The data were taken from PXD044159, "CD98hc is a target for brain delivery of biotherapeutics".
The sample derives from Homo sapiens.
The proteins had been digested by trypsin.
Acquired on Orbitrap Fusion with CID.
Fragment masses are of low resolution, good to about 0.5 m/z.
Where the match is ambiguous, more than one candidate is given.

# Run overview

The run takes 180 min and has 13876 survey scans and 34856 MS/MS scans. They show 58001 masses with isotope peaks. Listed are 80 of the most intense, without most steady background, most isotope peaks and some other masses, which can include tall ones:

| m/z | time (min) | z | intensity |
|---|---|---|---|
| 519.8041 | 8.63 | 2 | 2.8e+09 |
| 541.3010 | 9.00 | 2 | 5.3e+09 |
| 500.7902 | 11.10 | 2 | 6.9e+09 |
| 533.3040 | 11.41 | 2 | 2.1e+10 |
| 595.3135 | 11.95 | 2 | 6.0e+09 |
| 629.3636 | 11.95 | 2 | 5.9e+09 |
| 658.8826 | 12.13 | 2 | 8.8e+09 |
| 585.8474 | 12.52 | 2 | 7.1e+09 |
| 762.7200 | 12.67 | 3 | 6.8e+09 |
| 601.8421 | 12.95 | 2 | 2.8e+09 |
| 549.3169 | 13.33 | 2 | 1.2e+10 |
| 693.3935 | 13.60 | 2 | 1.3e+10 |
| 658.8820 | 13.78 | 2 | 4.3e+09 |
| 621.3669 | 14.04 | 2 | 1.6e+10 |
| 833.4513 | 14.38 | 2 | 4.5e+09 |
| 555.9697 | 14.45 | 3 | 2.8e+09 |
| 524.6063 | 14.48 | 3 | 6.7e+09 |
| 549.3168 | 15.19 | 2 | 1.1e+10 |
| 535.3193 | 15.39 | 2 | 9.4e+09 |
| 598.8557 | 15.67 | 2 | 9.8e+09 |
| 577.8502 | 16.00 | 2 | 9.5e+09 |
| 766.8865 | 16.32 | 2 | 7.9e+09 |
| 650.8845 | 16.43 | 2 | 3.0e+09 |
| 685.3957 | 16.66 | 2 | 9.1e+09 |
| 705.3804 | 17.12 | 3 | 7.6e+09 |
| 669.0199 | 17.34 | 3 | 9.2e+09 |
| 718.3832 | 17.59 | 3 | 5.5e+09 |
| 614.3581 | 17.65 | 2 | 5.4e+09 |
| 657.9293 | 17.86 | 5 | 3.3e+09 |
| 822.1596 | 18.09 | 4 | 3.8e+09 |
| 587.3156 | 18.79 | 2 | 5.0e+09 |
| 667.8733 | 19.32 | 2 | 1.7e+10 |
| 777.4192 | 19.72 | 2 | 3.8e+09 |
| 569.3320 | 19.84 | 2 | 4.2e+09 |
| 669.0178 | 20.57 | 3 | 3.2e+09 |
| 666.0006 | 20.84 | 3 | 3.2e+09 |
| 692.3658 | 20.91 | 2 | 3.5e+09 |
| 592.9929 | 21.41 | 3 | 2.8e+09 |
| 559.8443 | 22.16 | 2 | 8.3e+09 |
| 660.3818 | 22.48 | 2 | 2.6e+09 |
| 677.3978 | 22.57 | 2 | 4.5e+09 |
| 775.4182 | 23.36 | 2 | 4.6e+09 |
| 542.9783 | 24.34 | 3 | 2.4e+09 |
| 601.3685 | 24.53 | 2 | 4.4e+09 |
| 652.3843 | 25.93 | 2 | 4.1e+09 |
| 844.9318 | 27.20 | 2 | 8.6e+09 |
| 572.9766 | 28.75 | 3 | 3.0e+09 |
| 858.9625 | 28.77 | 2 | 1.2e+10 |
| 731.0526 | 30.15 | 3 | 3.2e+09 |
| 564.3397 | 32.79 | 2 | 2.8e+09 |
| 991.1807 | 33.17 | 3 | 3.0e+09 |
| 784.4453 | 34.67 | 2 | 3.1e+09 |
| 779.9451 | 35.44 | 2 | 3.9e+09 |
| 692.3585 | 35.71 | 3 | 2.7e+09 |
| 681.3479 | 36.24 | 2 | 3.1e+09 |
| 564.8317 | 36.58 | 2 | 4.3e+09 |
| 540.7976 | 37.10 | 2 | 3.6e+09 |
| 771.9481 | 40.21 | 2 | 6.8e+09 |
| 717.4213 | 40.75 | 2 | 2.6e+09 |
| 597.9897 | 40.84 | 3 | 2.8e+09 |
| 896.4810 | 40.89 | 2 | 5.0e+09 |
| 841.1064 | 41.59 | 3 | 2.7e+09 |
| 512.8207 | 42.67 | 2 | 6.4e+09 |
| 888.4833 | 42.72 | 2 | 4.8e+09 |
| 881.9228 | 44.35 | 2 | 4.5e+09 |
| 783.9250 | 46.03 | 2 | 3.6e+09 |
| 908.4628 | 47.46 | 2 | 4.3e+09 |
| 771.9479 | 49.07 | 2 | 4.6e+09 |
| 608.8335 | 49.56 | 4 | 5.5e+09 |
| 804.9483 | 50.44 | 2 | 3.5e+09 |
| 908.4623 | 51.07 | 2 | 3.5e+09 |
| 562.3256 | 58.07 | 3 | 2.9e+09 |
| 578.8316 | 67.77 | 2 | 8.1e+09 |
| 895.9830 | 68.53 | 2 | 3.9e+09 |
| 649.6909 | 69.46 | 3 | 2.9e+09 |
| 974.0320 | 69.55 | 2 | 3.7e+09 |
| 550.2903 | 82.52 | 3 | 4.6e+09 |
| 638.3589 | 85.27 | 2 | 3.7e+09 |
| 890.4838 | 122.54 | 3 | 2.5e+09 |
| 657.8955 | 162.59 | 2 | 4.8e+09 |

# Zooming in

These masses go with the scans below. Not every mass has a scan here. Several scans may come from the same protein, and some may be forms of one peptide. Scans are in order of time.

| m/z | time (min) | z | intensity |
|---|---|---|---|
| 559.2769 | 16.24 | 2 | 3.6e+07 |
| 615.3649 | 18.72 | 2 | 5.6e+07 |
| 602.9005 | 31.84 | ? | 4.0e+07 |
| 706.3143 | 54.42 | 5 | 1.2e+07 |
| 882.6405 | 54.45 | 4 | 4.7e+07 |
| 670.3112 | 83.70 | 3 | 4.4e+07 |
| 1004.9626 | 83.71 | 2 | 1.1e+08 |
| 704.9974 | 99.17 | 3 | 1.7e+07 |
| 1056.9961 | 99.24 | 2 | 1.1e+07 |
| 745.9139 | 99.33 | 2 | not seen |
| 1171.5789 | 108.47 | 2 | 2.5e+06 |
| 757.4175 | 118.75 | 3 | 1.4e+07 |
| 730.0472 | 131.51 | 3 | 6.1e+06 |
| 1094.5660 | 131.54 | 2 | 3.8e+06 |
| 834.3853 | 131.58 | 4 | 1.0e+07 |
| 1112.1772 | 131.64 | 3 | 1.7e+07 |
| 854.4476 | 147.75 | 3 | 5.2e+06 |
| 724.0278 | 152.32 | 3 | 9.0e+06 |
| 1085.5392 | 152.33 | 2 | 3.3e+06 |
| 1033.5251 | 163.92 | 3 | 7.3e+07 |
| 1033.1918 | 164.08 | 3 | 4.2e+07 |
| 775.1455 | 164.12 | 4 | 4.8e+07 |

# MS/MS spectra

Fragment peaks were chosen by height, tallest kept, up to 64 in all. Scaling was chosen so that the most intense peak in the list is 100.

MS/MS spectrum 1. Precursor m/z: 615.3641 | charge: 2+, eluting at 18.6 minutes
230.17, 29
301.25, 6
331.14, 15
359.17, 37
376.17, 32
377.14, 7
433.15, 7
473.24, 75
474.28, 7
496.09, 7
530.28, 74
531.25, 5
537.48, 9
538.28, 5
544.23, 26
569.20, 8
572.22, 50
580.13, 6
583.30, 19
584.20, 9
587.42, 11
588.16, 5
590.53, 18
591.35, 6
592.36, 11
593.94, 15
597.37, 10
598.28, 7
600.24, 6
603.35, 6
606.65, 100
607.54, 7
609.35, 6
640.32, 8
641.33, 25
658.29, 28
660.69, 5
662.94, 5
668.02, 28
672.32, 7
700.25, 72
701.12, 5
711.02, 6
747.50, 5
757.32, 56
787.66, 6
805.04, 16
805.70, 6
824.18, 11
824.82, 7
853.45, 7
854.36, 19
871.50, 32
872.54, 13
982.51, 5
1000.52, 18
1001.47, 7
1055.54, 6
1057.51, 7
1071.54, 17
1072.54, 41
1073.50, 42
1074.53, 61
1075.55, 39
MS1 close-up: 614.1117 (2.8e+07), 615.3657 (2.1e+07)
Sequences that fit:
* (tmt)-ENVQGPK(tmt) [99%]
Protein: Laminin subunit alpha-5 (LAMA5, O15230)
Ion assignments: 331.14 -> a_1, 359.17 -> b_1, 376.17 -> y_1, 377.14 -> y_1 isotope, 473.24 -> y_2, 474.28 -> y_2 isotope, 530.28 -> y_3, 531.25 -> y_3 isotope, 544.23 -> a_3, 572.22 -> b_3, 606.65 -> precursor-18^2+, 640.32 -> y_4-18, 641.33 -> y_4-17, 658.29 -> y_4, 672.32 -> a_4, 700.25 -> b_4, 701.12 -> b_4 isotope, 757.32 -> y_5 or b_5, 853.45 -> y_6-18, 854.36 -> b_6, 871.50 -> y_6, 872.54 -> y_6 isotope

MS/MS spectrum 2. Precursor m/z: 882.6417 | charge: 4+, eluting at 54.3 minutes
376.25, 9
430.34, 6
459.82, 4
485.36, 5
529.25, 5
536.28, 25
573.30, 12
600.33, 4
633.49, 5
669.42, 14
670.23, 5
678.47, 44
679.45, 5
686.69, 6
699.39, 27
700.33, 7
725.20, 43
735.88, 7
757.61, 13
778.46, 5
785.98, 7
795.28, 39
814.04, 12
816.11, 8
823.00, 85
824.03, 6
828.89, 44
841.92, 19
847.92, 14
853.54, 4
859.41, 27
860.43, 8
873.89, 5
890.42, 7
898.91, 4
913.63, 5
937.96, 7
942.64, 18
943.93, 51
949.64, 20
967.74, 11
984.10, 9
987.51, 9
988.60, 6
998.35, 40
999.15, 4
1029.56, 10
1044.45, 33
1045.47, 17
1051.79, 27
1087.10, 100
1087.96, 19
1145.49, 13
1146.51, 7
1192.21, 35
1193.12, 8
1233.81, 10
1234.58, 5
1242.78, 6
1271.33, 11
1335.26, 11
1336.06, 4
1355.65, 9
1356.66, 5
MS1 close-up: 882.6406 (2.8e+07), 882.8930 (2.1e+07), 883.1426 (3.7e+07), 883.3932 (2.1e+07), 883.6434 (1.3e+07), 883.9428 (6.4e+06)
Sequences that fit:
* (tmt)-C(cam)RPC(cam)DC(cam)HEAGTAPGVC(cam)DPLTGQC(cam)YC(cam)K(tmt) [99%]
Protein: Laminin subunit alpha-5 (LAMA5, O15230)
Ion assignments: 376.25 -> y_1, 430.34 -> y_4^2+, 459.82 -> b_5^2+, 529.25 -> b_2-17, 536.28 -> y_2, 573.30 -> y_7^2+, 678.47 -> y_9^2+, 699.39 -> y_3, 700.33 -> y_3 isotope, 725.20 -> b_17^3+, 735.88 -> y_10^2+, 757.61 -> b_18^3+, 795.28 -> b_19^3+, 816.11 -> y_11^2+, 823.00 -> b_12^2+, 828.89 -> b_20^3+, 847.92 -> b_21^3+, 859.41 -> y_4, 860.43 -> y_4 isotope, 942.64 -> y_14^2+, 943.93 -> b_23^3+, 949.64 -> b_15^2+, 987.51 -> y_5, 988.60 -> y_5 isotope, 998.35 -> b_24^3+, 1029.56 -> b_16^2+, 1044.45 -> y_6, 1045.47 -> y_6 isotope, 1051.79 -> b_25^3+, 1087.10 -> b_17^2+, 1145.49 -> y_7, 1146.51 -> y_7 isotope, 1192.21 -> b_19^2+, 1242.78 -> b_20^2+, 1271.33 -> b_21^2+, 1335.26 -> b_22^2+, 1355.65 -> y_9, 1356.66 -> y_9 isotope

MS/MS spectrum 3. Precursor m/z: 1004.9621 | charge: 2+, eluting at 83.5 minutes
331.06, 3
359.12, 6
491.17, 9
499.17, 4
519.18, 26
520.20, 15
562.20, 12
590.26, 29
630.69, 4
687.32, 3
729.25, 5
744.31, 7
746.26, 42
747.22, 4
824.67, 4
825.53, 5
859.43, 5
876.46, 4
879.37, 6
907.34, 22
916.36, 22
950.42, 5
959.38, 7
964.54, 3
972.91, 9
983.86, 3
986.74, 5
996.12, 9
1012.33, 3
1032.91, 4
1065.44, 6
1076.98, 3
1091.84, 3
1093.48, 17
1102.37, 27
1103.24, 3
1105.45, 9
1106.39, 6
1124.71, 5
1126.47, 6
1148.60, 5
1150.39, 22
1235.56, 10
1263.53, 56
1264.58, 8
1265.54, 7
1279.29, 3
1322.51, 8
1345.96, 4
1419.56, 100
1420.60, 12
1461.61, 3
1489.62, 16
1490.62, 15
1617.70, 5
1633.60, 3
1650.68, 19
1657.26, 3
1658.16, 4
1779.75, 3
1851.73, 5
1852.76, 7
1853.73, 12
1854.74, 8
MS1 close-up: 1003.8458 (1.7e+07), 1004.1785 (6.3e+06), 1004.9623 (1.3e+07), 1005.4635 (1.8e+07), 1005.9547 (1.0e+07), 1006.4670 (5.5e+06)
Sequences that fit:
* (tmt)-EC(cam)APGYWGLPEQGC(cam)R [99%]
Protein: Laminin subunit alpha-5 (LAMA5, O15230)
Ion assignments: 331.06 -> a_1, 359.12 -> b_1, 491.17 -> a_2, 519.18 -> b_2, 520.20 -> y_4, 562.20 -> a_3, 590.26 -> b_3, 687.32 -> b_4, 729.25 -> y_6-17, 744.31 -> b_5, 746.26 -> y_6, 747.22 -> y_6 isotope, 859.43 -> y_7, 879.37 -> a_6, 907.34 -> b_6, 916.36 -> y_8, 996.12 -> precursor-18^2+, 1065.44 -> a_7, 1093.48 -> b_7, 1102.37 -> y_9, 1103.24 -> y_9 isotope, 1150.39 -> b_8, 1235.56 -> a_9, 1263.53 -> b_9, 1264.58 -> b_9 isotope, 1322.51 -> y_11, 1419.56 -> y_12, 1420.60 -> y_12 isotope, 1461.61 -> a_11, 1489.62 -> b_11, 1490.62 -> y_13, 1617.70 -> b_12, 1633.60 -> y_14-17, 1650.68 -> y_14

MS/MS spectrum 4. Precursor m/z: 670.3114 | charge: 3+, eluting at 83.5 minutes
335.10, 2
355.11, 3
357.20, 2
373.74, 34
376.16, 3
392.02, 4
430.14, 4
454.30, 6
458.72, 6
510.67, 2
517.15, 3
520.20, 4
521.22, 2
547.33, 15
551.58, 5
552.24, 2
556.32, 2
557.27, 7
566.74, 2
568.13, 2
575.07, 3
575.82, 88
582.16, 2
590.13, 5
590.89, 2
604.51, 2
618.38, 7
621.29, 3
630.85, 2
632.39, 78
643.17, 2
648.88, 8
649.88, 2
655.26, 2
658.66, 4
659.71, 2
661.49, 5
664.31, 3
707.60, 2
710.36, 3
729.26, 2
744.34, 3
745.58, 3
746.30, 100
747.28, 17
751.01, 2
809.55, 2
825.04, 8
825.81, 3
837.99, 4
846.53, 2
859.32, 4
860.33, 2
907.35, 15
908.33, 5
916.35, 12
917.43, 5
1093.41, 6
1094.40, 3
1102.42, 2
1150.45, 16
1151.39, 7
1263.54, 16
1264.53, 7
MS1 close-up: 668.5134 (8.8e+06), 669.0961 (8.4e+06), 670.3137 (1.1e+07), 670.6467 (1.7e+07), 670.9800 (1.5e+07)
Same neutral mass as scan 3, at another charge and at about the same time. The peaks in common include scan 3's b_7, b_8, b_9, y_4, y_6, y_7, y_8 and y_9.
Sequences that fit:
* (tmt)-EC(cam)APGYWGLPEQGC(cam)R [99%]
Protein: Laminin subunit alpha-5 (LAMA5, O15230)
Ion assignments: 335.10 -> y_2, 373.74 -> y_6^2+, 392.02 -> y_3, 430.14 -> y_7^2+, 458.72 -> y_8^2+, 520.20 -> y_4, 521.22 -> y_4 isotope, 547.33 -> b_7^2+, 566.74 -> b_8-18^2+, 575.82 -> b_8^2+, 590.13 -> b_3, 632.39 -> b_9^2+, 710.36 -> y_12^2+, 744.34 -> b_5, 746.30 -> y_6, 747.28 -> y_6 isotope, 809.55 -> b_12^2+, 837.99 -> b_13^2+, 859.32 -> y_7, 860.33 -> y_7 isotope, 907.35 -> b_6, 908.33 -> b_6 isotope, 916.35 -> y_8, 917.43 -> y_8 isotope, 1093.41 -> b_7, 1094.40 -> b_7 isotope, 1102.42 -> y_9, 1150.45 -> b_8, 1151.39 -> b_8 isotope, 1263.54 -> b_9, 1264.53 -> b_9 isotope

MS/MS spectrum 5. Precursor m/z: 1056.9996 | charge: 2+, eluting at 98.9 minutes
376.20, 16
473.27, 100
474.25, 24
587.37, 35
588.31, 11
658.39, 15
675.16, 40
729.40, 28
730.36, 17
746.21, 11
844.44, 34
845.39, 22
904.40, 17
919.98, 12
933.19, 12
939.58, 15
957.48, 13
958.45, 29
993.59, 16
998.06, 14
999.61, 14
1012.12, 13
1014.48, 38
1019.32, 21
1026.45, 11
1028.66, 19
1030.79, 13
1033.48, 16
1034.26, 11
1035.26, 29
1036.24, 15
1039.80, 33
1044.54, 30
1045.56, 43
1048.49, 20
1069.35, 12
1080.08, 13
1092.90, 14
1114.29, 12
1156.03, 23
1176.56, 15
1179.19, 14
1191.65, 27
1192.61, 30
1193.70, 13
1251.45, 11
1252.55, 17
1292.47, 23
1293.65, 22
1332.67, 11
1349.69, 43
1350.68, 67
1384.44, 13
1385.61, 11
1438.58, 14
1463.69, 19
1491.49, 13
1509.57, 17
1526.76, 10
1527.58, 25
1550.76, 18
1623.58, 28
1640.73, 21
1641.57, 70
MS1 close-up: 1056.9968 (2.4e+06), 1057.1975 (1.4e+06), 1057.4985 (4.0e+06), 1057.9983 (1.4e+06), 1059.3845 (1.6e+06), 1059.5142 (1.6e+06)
Sequences that fit:
* C(cam)DQC(cam)SLGTFSLDAANPK(tmt) [99%]
Protein: Laminin subunit alpha-5 (LAMA5, O15230)
Ion assignments: 376.20 -> y_1, 473.27 -> y_2, 474.25 -> y_2 isotope, 587.37 -> y_3, 588.31 -> y_3 isotope, 658.39 -> y_4, 675.16 -> y_11^2+, 729.40 -> y_5, 730.36 -> y_5 isotope, 746.21 -> b_6-18, 844.44 -> y_6, 845.39 -> y_6 isotope, 939.58 -> y_7-18, 957.48 -> y_7, 1044.54 -> y_8, 1069.35 -> b_9, 1191.65 -> y_9, 1251.45 -> b_11-18, 1252.55 -> b_11-17, 1332.67 -> y_11-17, 1349.69 -> y_11, 1384.44 -> b_12, 1385.61 -> b_12 isotope, 1438.58 -> b_13-17, 1509.57 -> b_14-17, 1623.58 -> b_15-17, 1640.73 -> b_15

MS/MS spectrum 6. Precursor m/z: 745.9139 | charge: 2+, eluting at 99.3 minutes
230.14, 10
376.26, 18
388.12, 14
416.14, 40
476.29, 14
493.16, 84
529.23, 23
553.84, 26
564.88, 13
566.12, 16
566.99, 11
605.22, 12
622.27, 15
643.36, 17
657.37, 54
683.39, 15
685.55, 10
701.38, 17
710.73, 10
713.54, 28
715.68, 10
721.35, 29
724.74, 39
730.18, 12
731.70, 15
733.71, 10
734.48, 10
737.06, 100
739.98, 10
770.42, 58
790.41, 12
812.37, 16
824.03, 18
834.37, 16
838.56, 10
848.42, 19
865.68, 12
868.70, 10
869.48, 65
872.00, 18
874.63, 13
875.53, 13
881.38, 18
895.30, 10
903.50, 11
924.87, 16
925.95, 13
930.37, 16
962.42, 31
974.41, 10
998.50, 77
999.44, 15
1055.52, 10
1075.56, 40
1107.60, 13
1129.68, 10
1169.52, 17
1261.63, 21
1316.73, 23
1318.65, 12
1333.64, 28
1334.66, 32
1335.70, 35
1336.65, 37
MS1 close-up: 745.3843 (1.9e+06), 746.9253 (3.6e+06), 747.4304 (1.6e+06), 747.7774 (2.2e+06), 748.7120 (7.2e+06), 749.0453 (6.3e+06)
Sequences that fit:
* (tmt)-GQ(deam)LQLVEGNFR [95%]
Protein: Laminin subunit alpha-5 (LAMA5, O15230)
Ion assignments: 388.12 -> a_2, 416.14 -> b_2, 493.16 -> y_4, 529.23 -> b_3, 605.22 -> y_5-17, 622.27 -> y_5, 657.37 -> b_4, 721.35 -> y_6, 737.06 -> precursor-18^2+, 770.42 -> b_5, 834.37 -> y_7, 869.48 -> b_6, 962.42 -> y_8, 998.50 -> b_7, 999.44 -> b_7 isotope, 1055.52 -> b_8, 1075.56 -> y_9, 1169.52 -> b_9, 1316.73 -> b_10

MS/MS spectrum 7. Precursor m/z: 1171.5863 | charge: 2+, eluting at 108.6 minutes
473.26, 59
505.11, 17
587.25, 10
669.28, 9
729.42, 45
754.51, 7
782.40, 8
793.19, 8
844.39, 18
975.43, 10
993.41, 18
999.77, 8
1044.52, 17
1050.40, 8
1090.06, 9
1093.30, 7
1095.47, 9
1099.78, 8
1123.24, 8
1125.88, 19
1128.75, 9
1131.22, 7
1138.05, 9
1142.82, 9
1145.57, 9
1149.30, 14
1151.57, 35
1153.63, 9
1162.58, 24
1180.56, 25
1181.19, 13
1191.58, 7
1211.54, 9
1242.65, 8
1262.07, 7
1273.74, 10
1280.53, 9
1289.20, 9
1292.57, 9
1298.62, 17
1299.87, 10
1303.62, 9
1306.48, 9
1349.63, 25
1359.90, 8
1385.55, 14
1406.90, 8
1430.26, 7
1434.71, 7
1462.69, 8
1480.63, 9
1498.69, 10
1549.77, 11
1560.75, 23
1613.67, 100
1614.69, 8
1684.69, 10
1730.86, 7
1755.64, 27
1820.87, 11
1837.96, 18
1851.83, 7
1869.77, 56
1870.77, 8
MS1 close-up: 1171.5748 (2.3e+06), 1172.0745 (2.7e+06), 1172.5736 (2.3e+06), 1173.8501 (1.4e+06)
Compared with scan 5, the neutral mass is about 229.17 Da heavier. The peaks in common include scan 5's y_2, y_3, y_5, y_6, y_8, y_9 and y_11. Moved by the same mass: that scan's b_9 to 1298.62, b_12 to 1613.67, b_15 to 1869.77.
Sequences that fit:
* (tmt)-C(cam)DQC(cam)SLGTFSLDAANPK(tmt) [90%]
Protein: Laminin subunit alpha-5 (LAMA5, O15230)
Ion assignments: 473.26 -> y_2, 505.11 -> b_2, 587.25 -> y_3, 729.42 -> y_5, 793.19 -> b_4, 844.39 -> y_6, 975.43 -> b_6-18, 993.41 -> b_6, 1044.52 -> y_8, 1050.40 -> b_7, 1151.57 -> b_8, 1162.58 -> precursor-18^2+, 1191.58 -> y_9, 1280.53 -> b_9-18, 1292.57 -> y_10, 1298.62 -> b_9, 1349.63 -> y_11, 1385.55 -> b_10, 1462.69 -> y_12, 1480.63 -> b_11-18, 1498.69 -> b_11, 1549.77 -> y_13, 1613.67 -> b_12, 1614.69 -> b_12 isotope, 1684.69 -> b_13, 1755.64 -> b_14, 1820.87 -> y_15-17, 1837.96 -> y_15, 1851.83 -> b_15-18, 1869.77 -> b_15, 1870.77 -> b_15 isotope

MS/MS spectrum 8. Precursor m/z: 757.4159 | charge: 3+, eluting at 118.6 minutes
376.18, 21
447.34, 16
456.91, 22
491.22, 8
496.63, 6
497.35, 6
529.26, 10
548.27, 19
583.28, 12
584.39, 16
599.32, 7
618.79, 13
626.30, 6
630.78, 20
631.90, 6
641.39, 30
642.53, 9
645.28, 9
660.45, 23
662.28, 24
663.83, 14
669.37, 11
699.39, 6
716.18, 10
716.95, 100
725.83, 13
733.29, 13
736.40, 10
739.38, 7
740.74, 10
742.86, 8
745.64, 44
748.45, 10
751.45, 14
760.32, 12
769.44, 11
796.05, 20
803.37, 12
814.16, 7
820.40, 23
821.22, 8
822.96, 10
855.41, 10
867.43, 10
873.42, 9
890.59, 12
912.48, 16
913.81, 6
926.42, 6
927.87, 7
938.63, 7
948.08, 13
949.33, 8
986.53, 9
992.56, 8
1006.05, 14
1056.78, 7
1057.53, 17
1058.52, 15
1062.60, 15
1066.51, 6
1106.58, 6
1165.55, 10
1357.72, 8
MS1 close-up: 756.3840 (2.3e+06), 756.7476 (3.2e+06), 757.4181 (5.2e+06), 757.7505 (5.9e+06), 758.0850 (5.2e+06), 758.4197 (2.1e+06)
Sequences that fit:
* (tmt)-DQASQ(deam)LLAGTEATLGHAK(tmt) [60%]
* (tmt)-DQ(deam)ASQLLAGTEATLGHAK(tmt) [35%]
The fragments leave the site open.
Protein: Laminin subunit alpha-5 (LAMA5, O15230)
Ion assignments, taking the likeliest candidate: 376.18 -> y_1, 447.34 -> y_2, 584.39 -> y_3, 641.39 -> y_4, 642.53 -> y_4 isotope, 663.83 -> b_11-18^2+, 751.45 -> precursor-18^3+, 760.32 -> b_5, 820.40 -> y_14^2+, 855.41 -> b_6-18 or y_6, 873.42 -> b_6, 912.48 -> b_16^2+, 926.42 -> y_7, 948.08 -> b_17^2+, 986.53 -> b_7, 1057.53 -> b_8

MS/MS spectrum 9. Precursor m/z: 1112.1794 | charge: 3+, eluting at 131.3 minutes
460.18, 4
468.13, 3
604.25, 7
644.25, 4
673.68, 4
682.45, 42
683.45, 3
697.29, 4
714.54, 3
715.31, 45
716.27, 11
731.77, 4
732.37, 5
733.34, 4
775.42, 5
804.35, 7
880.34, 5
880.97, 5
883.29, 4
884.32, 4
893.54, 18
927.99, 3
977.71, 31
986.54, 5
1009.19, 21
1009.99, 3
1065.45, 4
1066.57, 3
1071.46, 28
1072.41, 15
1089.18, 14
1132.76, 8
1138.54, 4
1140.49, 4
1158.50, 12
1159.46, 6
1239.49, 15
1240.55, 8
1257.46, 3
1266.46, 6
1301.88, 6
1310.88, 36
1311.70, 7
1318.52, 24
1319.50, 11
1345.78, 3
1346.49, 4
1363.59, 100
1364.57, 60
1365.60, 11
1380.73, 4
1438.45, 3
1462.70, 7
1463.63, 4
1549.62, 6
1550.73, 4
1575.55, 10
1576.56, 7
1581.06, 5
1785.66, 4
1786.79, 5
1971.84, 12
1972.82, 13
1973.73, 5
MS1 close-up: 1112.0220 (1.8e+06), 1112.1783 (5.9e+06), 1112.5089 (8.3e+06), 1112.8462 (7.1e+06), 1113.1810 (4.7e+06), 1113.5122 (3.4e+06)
Sequences that fit:
* (tmt)-DDPSAPC(cam)VSC(cam)PC(cam)PLSVPSNNFAEGC(cam)VLR [99%]
Protein: Laminin subunit alpha-5 (LAMA5, O15230)
Ion assignments: 460.18 -> b_2, 604.25 -> y_5, 644.25 -> b_4, 682.45 -> y_12^2+, 697.29 -> b_5-18, 715.31 -> b_5, 731.77 -> y_13^2+, 775.42 -> y_14^2+, 804.35 -> y_7, 880.34 -> y_16^2+, 893.54 -> b_14^2+, 927.99 -> b_15-18^2+, 977.71 -> b_16-18^2+, 986.54 -> b_16^2+, 1009.19 -> y_18^2+, 1065.45 -> y_9, 1066.57 -> y_9 isotope, 1071.46 -> b_8, 1072.41 -> b_8 isotope, 1089.18 -> y_19^2+, 1132.76 -> y_20^2+, 1140.49 -> b_9-18, 1158.50 -> b_9, 1159.46 -> b_9 isotope, 1266.46 -> y_11, 1310.88 -> y_23^2+, 1318.52 -> b_10, 1319.50 -> b_10 isotope, 1363.59 -> y_12, 1364.57 -> y_12 isotope, 1380.73 -> y_25-18^2+, 1462.70 -> y_13, 1463.63 -> y_13 isotope, 1549.62 -> y_14, 1550.73 -> y_14 isotope, 1575.55 -> b_12, 1576.56 -> b_12 isotope, 1785.66 -> b_14, 1786.79 -> b_14 isotope, 1971.84 -> b_16, 1972.82 -> b_16 isotope

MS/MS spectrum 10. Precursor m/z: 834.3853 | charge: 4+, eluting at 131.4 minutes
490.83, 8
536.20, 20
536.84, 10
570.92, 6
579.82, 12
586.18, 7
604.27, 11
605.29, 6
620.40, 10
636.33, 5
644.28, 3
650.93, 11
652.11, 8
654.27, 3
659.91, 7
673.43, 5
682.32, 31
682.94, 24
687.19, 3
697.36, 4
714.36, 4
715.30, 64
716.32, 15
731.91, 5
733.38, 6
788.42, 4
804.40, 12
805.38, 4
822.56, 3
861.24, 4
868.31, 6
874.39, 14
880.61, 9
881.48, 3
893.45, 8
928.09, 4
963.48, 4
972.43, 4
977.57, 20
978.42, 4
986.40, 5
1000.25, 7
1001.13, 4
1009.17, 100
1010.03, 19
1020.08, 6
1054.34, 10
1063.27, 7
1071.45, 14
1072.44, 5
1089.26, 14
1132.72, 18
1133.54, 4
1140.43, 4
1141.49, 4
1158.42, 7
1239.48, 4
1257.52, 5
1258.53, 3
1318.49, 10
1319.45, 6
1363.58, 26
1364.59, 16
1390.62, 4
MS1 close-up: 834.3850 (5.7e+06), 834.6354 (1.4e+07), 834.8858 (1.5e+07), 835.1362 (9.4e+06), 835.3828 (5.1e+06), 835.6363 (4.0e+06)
The same neutral mass as scan 9, at another charge and at about the same time. Recurring here: that scan's y_7, y_12, y_12^2+, y_13^2+, y_16^2+, y_18^2+, y_19^2+ and y_20^2+.
Sequences that fit:
* (tmt)-DDPSAPC(cam)VSC(cam)PC(cam)PLSVPSNNFAEGC(cam)VLR [90%]
Protein: Laminin subunit alpha-5 (LAMA5, O15230)
Ion assignments: 536.20 -> b_8^2+, 579.82 -> b_9^2+, 604.27 -> y_5, 644.28 -> b_4, 682.32 -> y_12^2+, 697.36 -> b_5-18, 715.30 -> b_5, 731.91 -> y_13^2+, 733.38 -> y_6, 804.40 -> y_7, 805.38 -> y_7 isotope, 880.61 -> y_16^2+, 893.45 -> b_14^2+, 972.43 -> b_7, 977.57 -> b_16-18^2+, 986.40 -> b_16^2+, 1009.17 -> y_18^2+, 1071.45 -> b_8, 1072.44 -> b_8 isotope, 1089.26 -> y_19^2+, 1132.72 -> y_20^2+, 1140.43 -> b_9-18, 1158.42 -> b_9, 1318.49 -> b_10, 1319.45 -> b_10 isotope, 1363.58 -> y_12, 1364.59 -> y_12 isotope

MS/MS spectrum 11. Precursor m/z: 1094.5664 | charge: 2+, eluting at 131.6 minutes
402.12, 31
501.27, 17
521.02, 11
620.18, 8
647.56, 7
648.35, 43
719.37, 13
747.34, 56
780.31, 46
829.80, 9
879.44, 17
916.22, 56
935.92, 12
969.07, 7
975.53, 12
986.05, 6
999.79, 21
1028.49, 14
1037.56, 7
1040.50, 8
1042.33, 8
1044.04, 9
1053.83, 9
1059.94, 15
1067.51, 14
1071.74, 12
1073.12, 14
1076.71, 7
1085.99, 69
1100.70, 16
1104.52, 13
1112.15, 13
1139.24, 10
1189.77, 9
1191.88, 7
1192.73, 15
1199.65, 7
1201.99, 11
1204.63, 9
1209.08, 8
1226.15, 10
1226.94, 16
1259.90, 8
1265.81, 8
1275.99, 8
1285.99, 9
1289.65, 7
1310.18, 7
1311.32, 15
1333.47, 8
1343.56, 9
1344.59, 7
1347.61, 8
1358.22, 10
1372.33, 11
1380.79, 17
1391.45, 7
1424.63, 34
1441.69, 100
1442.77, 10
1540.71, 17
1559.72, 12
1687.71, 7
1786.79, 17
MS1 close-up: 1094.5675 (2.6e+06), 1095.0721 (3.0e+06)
Sequences that fit:
* (tmt)-GDVFVPMESRPDVVLQGN [99%]
Protein: Laminin subunit alpha-5 (LAMA5, O15230)
Ion assignments: 402.12 -> b_2, 501.27 -> b_3, 648.35 -> b_4, 719.37 -> a_5, 747.34 -> b_5, 780.31 -> b_12^2+, 879.44 -> b_14^2+, 935.92 -> b_15^2+, 975.53 -> b_7, 1028.49 -> b_17^2+, 1067.51 -> y_10-17, 1076.71 -> a_8, 1085.99 -> precursor-18^2+, 1104.52 -> b_8, 1347.61 -> b_10, 1424.63 -> y_13-17, 1441.69 -> y_13, 1442.77 -> y_13 isotope, 1540.71 -> y_14, 1559.72 -> b_12, 1687.71 -> y_15, 1786.79 -> y_16

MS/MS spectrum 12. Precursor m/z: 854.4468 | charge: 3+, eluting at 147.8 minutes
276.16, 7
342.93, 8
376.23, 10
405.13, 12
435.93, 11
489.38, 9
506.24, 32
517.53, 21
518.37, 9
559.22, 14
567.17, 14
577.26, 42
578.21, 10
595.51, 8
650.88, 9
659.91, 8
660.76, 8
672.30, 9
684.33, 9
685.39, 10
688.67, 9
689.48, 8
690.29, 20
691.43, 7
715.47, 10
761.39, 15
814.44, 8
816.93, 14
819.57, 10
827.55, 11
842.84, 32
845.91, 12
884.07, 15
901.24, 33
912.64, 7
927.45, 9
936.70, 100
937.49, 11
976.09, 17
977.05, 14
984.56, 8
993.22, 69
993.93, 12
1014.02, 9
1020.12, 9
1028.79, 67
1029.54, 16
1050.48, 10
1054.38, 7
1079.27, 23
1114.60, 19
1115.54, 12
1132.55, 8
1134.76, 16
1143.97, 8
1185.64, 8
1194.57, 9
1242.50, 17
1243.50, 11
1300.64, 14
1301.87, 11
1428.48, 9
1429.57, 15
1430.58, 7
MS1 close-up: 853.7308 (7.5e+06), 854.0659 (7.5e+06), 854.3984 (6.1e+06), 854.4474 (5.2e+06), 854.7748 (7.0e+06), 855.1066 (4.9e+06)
Sequences that fit:
* (tmt)-VQEQLSSLWEENQALATQ(deam)TR [85%]
Protein: Laminin subunit alpha-5 (LAMA5, O15230)
Ion assignments: 276.16 -> y_2, 405.13 -> y_3, 506.24 -> y_4, 559.22 -> y_5-18, 567.17 -> y_10^2+, 577.26 -> y_5, 578.21 -> y_5 isotope, 650.88 -> b_9^2+, 672.30 -> y_6-18, 690.29 -> y_6, 691.43 -> y_6 isotope, 715.47 -> b_10^2+ or y_12-18^2+, 761.39 -> y_7, 827.55 -> b_5, 901.24 -> b_13^2+, 927.45 -> b_14-18^2+, 936.70 -> b_14^2+, 993.22 -> b_15^2+, 1028.79 -> b_16^2+, 1079.27 -> b_17^2+, 1114.60 -> b_8, 1115.54 -> b_8 isotope, 1132.55 -> y_10, 1134.76 -> b_18-18^2+, 1143.97 -> b_18^2+, 1194.57 -> b_19^2+, 1300.64 -> b_9

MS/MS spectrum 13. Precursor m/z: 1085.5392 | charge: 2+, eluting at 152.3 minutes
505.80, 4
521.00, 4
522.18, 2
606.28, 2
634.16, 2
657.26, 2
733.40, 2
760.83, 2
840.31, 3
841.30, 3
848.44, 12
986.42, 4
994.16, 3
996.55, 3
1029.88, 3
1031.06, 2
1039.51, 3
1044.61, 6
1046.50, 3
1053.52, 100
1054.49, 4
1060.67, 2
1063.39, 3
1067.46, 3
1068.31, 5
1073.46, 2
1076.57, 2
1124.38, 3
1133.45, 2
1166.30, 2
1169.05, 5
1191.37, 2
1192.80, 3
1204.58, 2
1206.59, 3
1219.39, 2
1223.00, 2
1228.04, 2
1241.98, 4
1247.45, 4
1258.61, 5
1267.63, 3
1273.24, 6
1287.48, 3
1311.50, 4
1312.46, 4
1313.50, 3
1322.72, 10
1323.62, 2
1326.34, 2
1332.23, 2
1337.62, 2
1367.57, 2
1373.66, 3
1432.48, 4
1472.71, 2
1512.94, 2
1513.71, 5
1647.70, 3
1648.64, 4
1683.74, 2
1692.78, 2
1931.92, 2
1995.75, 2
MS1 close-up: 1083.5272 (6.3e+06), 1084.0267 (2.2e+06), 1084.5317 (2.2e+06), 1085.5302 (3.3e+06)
Sequences that fit:
* (tmt)-QEFVDM(ox)EGWVLLSTDR [90%]
Protein: Laminin subunit alpha-5 (LAMA5, O15230)
Ion assignments: 606.28 -> a_3, 634.16 -> b_3, 733.40 -> b_4, 848.44 -> b_5, 1046.50 -> y_9, 1124.38 -> b_7, 1322.72 -> y_11, 1323.62 -> y_11 isotope, 1367.57 -> b_9, 1683.74 -> y_14, 1692.78 -> b_12

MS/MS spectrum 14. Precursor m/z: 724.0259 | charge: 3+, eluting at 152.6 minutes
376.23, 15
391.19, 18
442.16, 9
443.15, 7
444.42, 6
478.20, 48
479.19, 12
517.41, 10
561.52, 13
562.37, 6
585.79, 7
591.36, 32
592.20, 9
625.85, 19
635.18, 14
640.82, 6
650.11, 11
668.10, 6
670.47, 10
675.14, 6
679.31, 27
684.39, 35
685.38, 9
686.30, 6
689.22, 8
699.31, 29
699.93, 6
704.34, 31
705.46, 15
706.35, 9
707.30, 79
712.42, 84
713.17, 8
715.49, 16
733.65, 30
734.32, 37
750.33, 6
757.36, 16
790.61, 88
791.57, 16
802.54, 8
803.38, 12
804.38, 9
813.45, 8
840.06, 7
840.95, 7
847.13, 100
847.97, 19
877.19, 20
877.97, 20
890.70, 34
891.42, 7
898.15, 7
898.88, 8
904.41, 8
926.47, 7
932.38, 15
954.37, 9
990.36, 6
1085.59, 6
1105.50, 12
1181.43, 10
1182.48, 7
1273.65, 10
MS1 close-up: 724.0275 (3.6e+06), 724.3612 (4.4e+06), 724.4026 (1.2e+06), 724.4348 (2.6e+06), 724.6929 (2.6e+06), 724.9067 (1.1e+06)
Sequences that fit:
* (tmt)-QEFVDM(ox)EGWVLLSTDR [90%]
Protein: Laminin subunit alpha-5 (LAMA5, O15230)
Ion assignments: 391.19 -> y_3, 478.20 -> y_4, 479.19 -> y_4 isotope, 591.36 -> y_5 or b_8^2+, 684.39 -> b_9^2+, 704.34 -> y_6, 705.46 -> y_6 isotope, 715.49 -> b_4-18, 734.32 -> b_10^2+, 790.61 -> b_11^2+, 803.38 -> y_7, 847.13 -> b_12^2+, 890.70 -> b_13^2+, 898.15 -> y_15-18^2+, 1181.43 -> b_8, 1182.48 -> b_8 isotope

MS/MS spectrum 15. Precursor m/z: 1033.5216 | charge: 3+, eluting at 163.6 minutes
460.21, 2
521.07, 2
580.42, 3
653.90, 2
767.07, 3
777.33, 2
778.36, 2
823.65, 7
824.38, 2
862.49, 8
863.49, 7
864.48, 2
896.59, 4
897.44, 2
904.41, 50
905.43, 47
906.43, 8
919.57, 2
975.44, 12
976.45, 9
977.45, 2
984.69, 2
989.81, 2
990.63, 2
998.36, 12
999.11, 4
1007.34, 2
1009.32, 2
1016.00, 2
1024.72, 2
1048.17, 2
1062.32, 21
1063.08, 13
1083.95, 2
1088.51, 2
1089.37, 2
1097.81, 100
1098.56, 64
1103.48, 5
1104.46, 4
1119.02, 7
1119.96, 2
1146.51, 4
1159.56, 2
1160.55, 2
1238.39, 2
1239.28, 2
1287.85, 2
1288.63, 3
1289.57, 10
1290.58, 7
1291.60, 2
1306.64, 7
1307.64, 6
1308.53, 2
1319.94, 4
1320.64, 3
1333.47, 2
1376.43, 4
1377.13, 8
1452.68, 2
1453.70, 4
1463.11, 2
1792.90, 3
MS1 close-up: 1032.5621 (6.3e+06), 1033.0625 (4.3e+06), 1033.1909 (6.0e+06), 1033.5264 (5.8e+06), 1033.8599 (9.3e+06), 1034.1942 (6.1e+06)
Sequences that fit:
* (tmt)-HVPEAVPEAFPELYWQ(deam)APPSYLGDR [80%]
Protein: Laminin subunit alpha-5 (LAMA5, O15230), if the peptide is right
Ion assignments: 460.21 -> y_4, 580.42 -> b_9^2+, 767.07 -> b_12^2+, 823.65 -> b_13^2+, 862.49 -> b_6, 904.41 -> y_8, 975.44 -> y_9, 976.45 -> y_9 isotope, 998.36 -> b_15^2+, 1062.32 -> b_16^2+, 1088.51 -> b_8, 1097.81 -> b_17^2+, 1119.02 -> y_19^2+, 1146.51 -> b_18^2+, 1159.56 -> b_9, 1160.55 -> b_9 isotope, 1288.63 -> b_10-18, 1289.57 -> b_10-17, 1306.64 -> b_10, 1307.64 -> b_10 isotope, 1320.64 -> b_21^2+, 1377.13 -> b_22^2+, 1792.90 -> y_15

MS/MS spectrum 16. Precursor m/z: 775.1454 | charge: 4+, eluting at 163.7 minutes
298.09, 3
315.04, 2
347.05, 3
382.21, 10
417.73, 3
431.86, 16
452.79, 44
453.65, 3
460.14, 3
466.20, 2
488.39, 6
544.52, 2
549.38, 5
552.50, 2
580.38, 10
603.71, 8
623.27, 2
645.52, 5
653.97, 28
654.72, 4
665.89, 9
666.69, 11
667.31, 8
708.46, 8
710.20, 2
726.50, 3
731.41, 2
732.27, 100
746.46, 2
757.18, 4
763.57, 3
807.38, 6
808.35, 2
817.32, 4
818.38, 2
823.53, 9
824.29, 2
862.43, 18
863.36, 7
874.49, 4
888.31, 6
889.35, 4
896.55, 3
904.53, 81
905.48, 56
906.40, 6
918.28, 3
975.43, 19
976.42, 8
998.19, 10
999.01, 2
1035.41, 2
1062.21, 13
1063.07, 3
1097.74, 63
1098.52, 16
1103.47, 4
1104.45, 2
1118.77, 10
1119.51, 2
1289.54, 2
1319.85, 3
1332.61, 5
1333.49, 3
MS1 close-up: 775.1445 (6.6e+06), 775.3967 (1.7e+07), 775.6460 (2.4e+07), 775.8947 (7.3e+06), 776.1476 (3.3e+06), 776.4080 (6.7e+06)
Sequences that fit:
* (tmt)-HVPEAVPEAFPELYWQAPPSYLGDR [99%]
Protein: Laminin subunit alpha-5 (LAMA5, O15230)
Ion assignments: 347.05 -> y_3, 382.21 -> b_5^2+, 431.86 -> b_6^2+, 452.79 -> y_8^2+, 460.14 -> y_4, 466.20 -> b_2, 488.39 -> y_9^2+, 580.38 -> b_9^2+, 623.27 -> y_5, 653.97 -> b_10^2+, 710.20 -> y_6, 763.57 -> b_5, 807.38 -> y_7, 808.35 -> y_7 isotope, 823.53 -> b_13^2+, 862.43 -> b_6, 863.36 -> b_6 isotope, 904.53 -> y_8, 905.48 -> y_8 isotope, 975.43 -> y_9, 976.42 -> y_9 isotope, 998.19 -> b_15^2+, 1062.21 -> b_16^2+, 1097.74 -> b_17^2+, 1103.47 -> y_10, 1104.45 -> y_10 isotope, 1118.77 -> y_19^2+, 1289.54 -> y_11, 1319.85 -> b_21^2+

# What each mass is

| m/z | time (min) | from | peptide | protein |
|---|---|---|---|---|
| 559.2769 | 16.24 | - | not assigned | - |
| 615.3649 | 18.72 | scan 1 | (tmt)-ENVQGPK(tmt) | LAMA5 |
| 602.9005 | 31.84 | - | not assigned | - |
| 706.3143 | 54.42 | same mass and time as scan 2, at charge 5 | (tmt)-C(cam)RPC(cam)DC(cam)HEAGTAPGVC(cam)DPLTGQC(cam)YC(cam)K(tmt) | LAMA5 |
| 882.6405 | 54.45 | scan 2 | (tmt)-C(cam)RPC(cam)DC(cam)HEAGTAPGVC(cam)DPLTGQC(cam)YC(cam)K(tmt) | LAMA5 |
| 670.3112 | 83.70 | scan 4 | (tmt)-EC(cam)APGYWGLPEQGC(cam)R | LAMA5 |
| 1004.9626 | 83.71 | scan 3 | (tmt)-EC(cam)APGYWGLPEQGC(cam)R | LAMA5 |
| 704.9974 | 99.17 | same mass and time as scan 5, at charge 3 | C(cam)DQC(cam)SLGTFSLDAANPK(tmt) | LAMA5 |
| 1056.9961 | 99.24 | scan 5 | C(cam)DQC(cam)SLGTFSLDAANPK(tmt) | LAMA5 |
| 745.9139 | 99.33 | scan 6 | (tmt)-GQ(deam)LQLVEGNFR | LAMA5 |
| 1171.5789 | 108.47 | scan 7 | (tmt)-C(cam)DQC(cam)SLGTFSLDAANPK(tmt) | LAMA5 |
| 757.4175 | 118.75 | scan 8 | (tmt)-DQASQ(deam)LLAGTEATLGHAK(tmt) (site uncertain) | LAMA5 |
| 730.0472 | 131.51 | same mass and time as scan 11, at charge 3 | (tmt)-GDVFVPMESRPDVVLQGN | LAMA5 |
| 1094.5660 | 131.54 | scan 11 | (tmt)-GDVFVPMESRPDVVLQGN | LAMA5 |
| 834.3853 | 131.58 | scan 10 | (tmt)-DDPSAPC(cam)VSC(cam)PC(cam)PLSVPSNNFAEGC(cam)VLR | LAMA5 |
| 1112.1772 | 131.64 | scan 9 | (tmt)-DDPSAPC(cam)VSC(cam)PC(cam)PLSVPSNNFAEGC(cam)VLR | LAMA5 |
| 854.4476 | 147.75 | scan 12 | (tmt)-VQEQLSSLWEENQALATQ(deam)TR | LAMA5 |
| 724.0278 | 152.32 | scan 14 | (tmt)-QEFVDM(ox)EGWVLLSTDR | LAMA5 |
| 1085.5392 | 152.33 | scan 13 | (tmt)-QEFVDM(ox)EGWVLLSTDR | LAMA5 |
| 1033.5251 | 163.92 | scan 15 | (tmt)-HVPEAVPEAFPELYWQ(deam)APPSYLGDR (uncertain) | LAMA5, if the peptide is right |
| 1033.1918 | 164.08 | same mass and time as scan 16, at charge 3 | (tmt)-HVPEAVPEAFPELYWQAPPSYLGDR | LAMA5 |
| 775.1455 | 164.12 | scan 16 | (tmt)-HVPEAVPEAFPELYWQAPPSYLGDR | LAMA5 |

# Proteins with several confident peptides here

- Scans 1, 2, 3, 4, 5, 6, 7, 8, 9, 10, 11, 12, 13, 14 and 16: 11 peptides of Laminin subunit alpha-5 (LAMA5, O15230). These scans cover residues 1574-1623, 1645-1660, 1680-1704, 1723-1740, 1760-1770, 1904-1931, 2101-2115, 2259-2276 and 2352-2371 of its 3695 residues. Scan 15 may belong here too.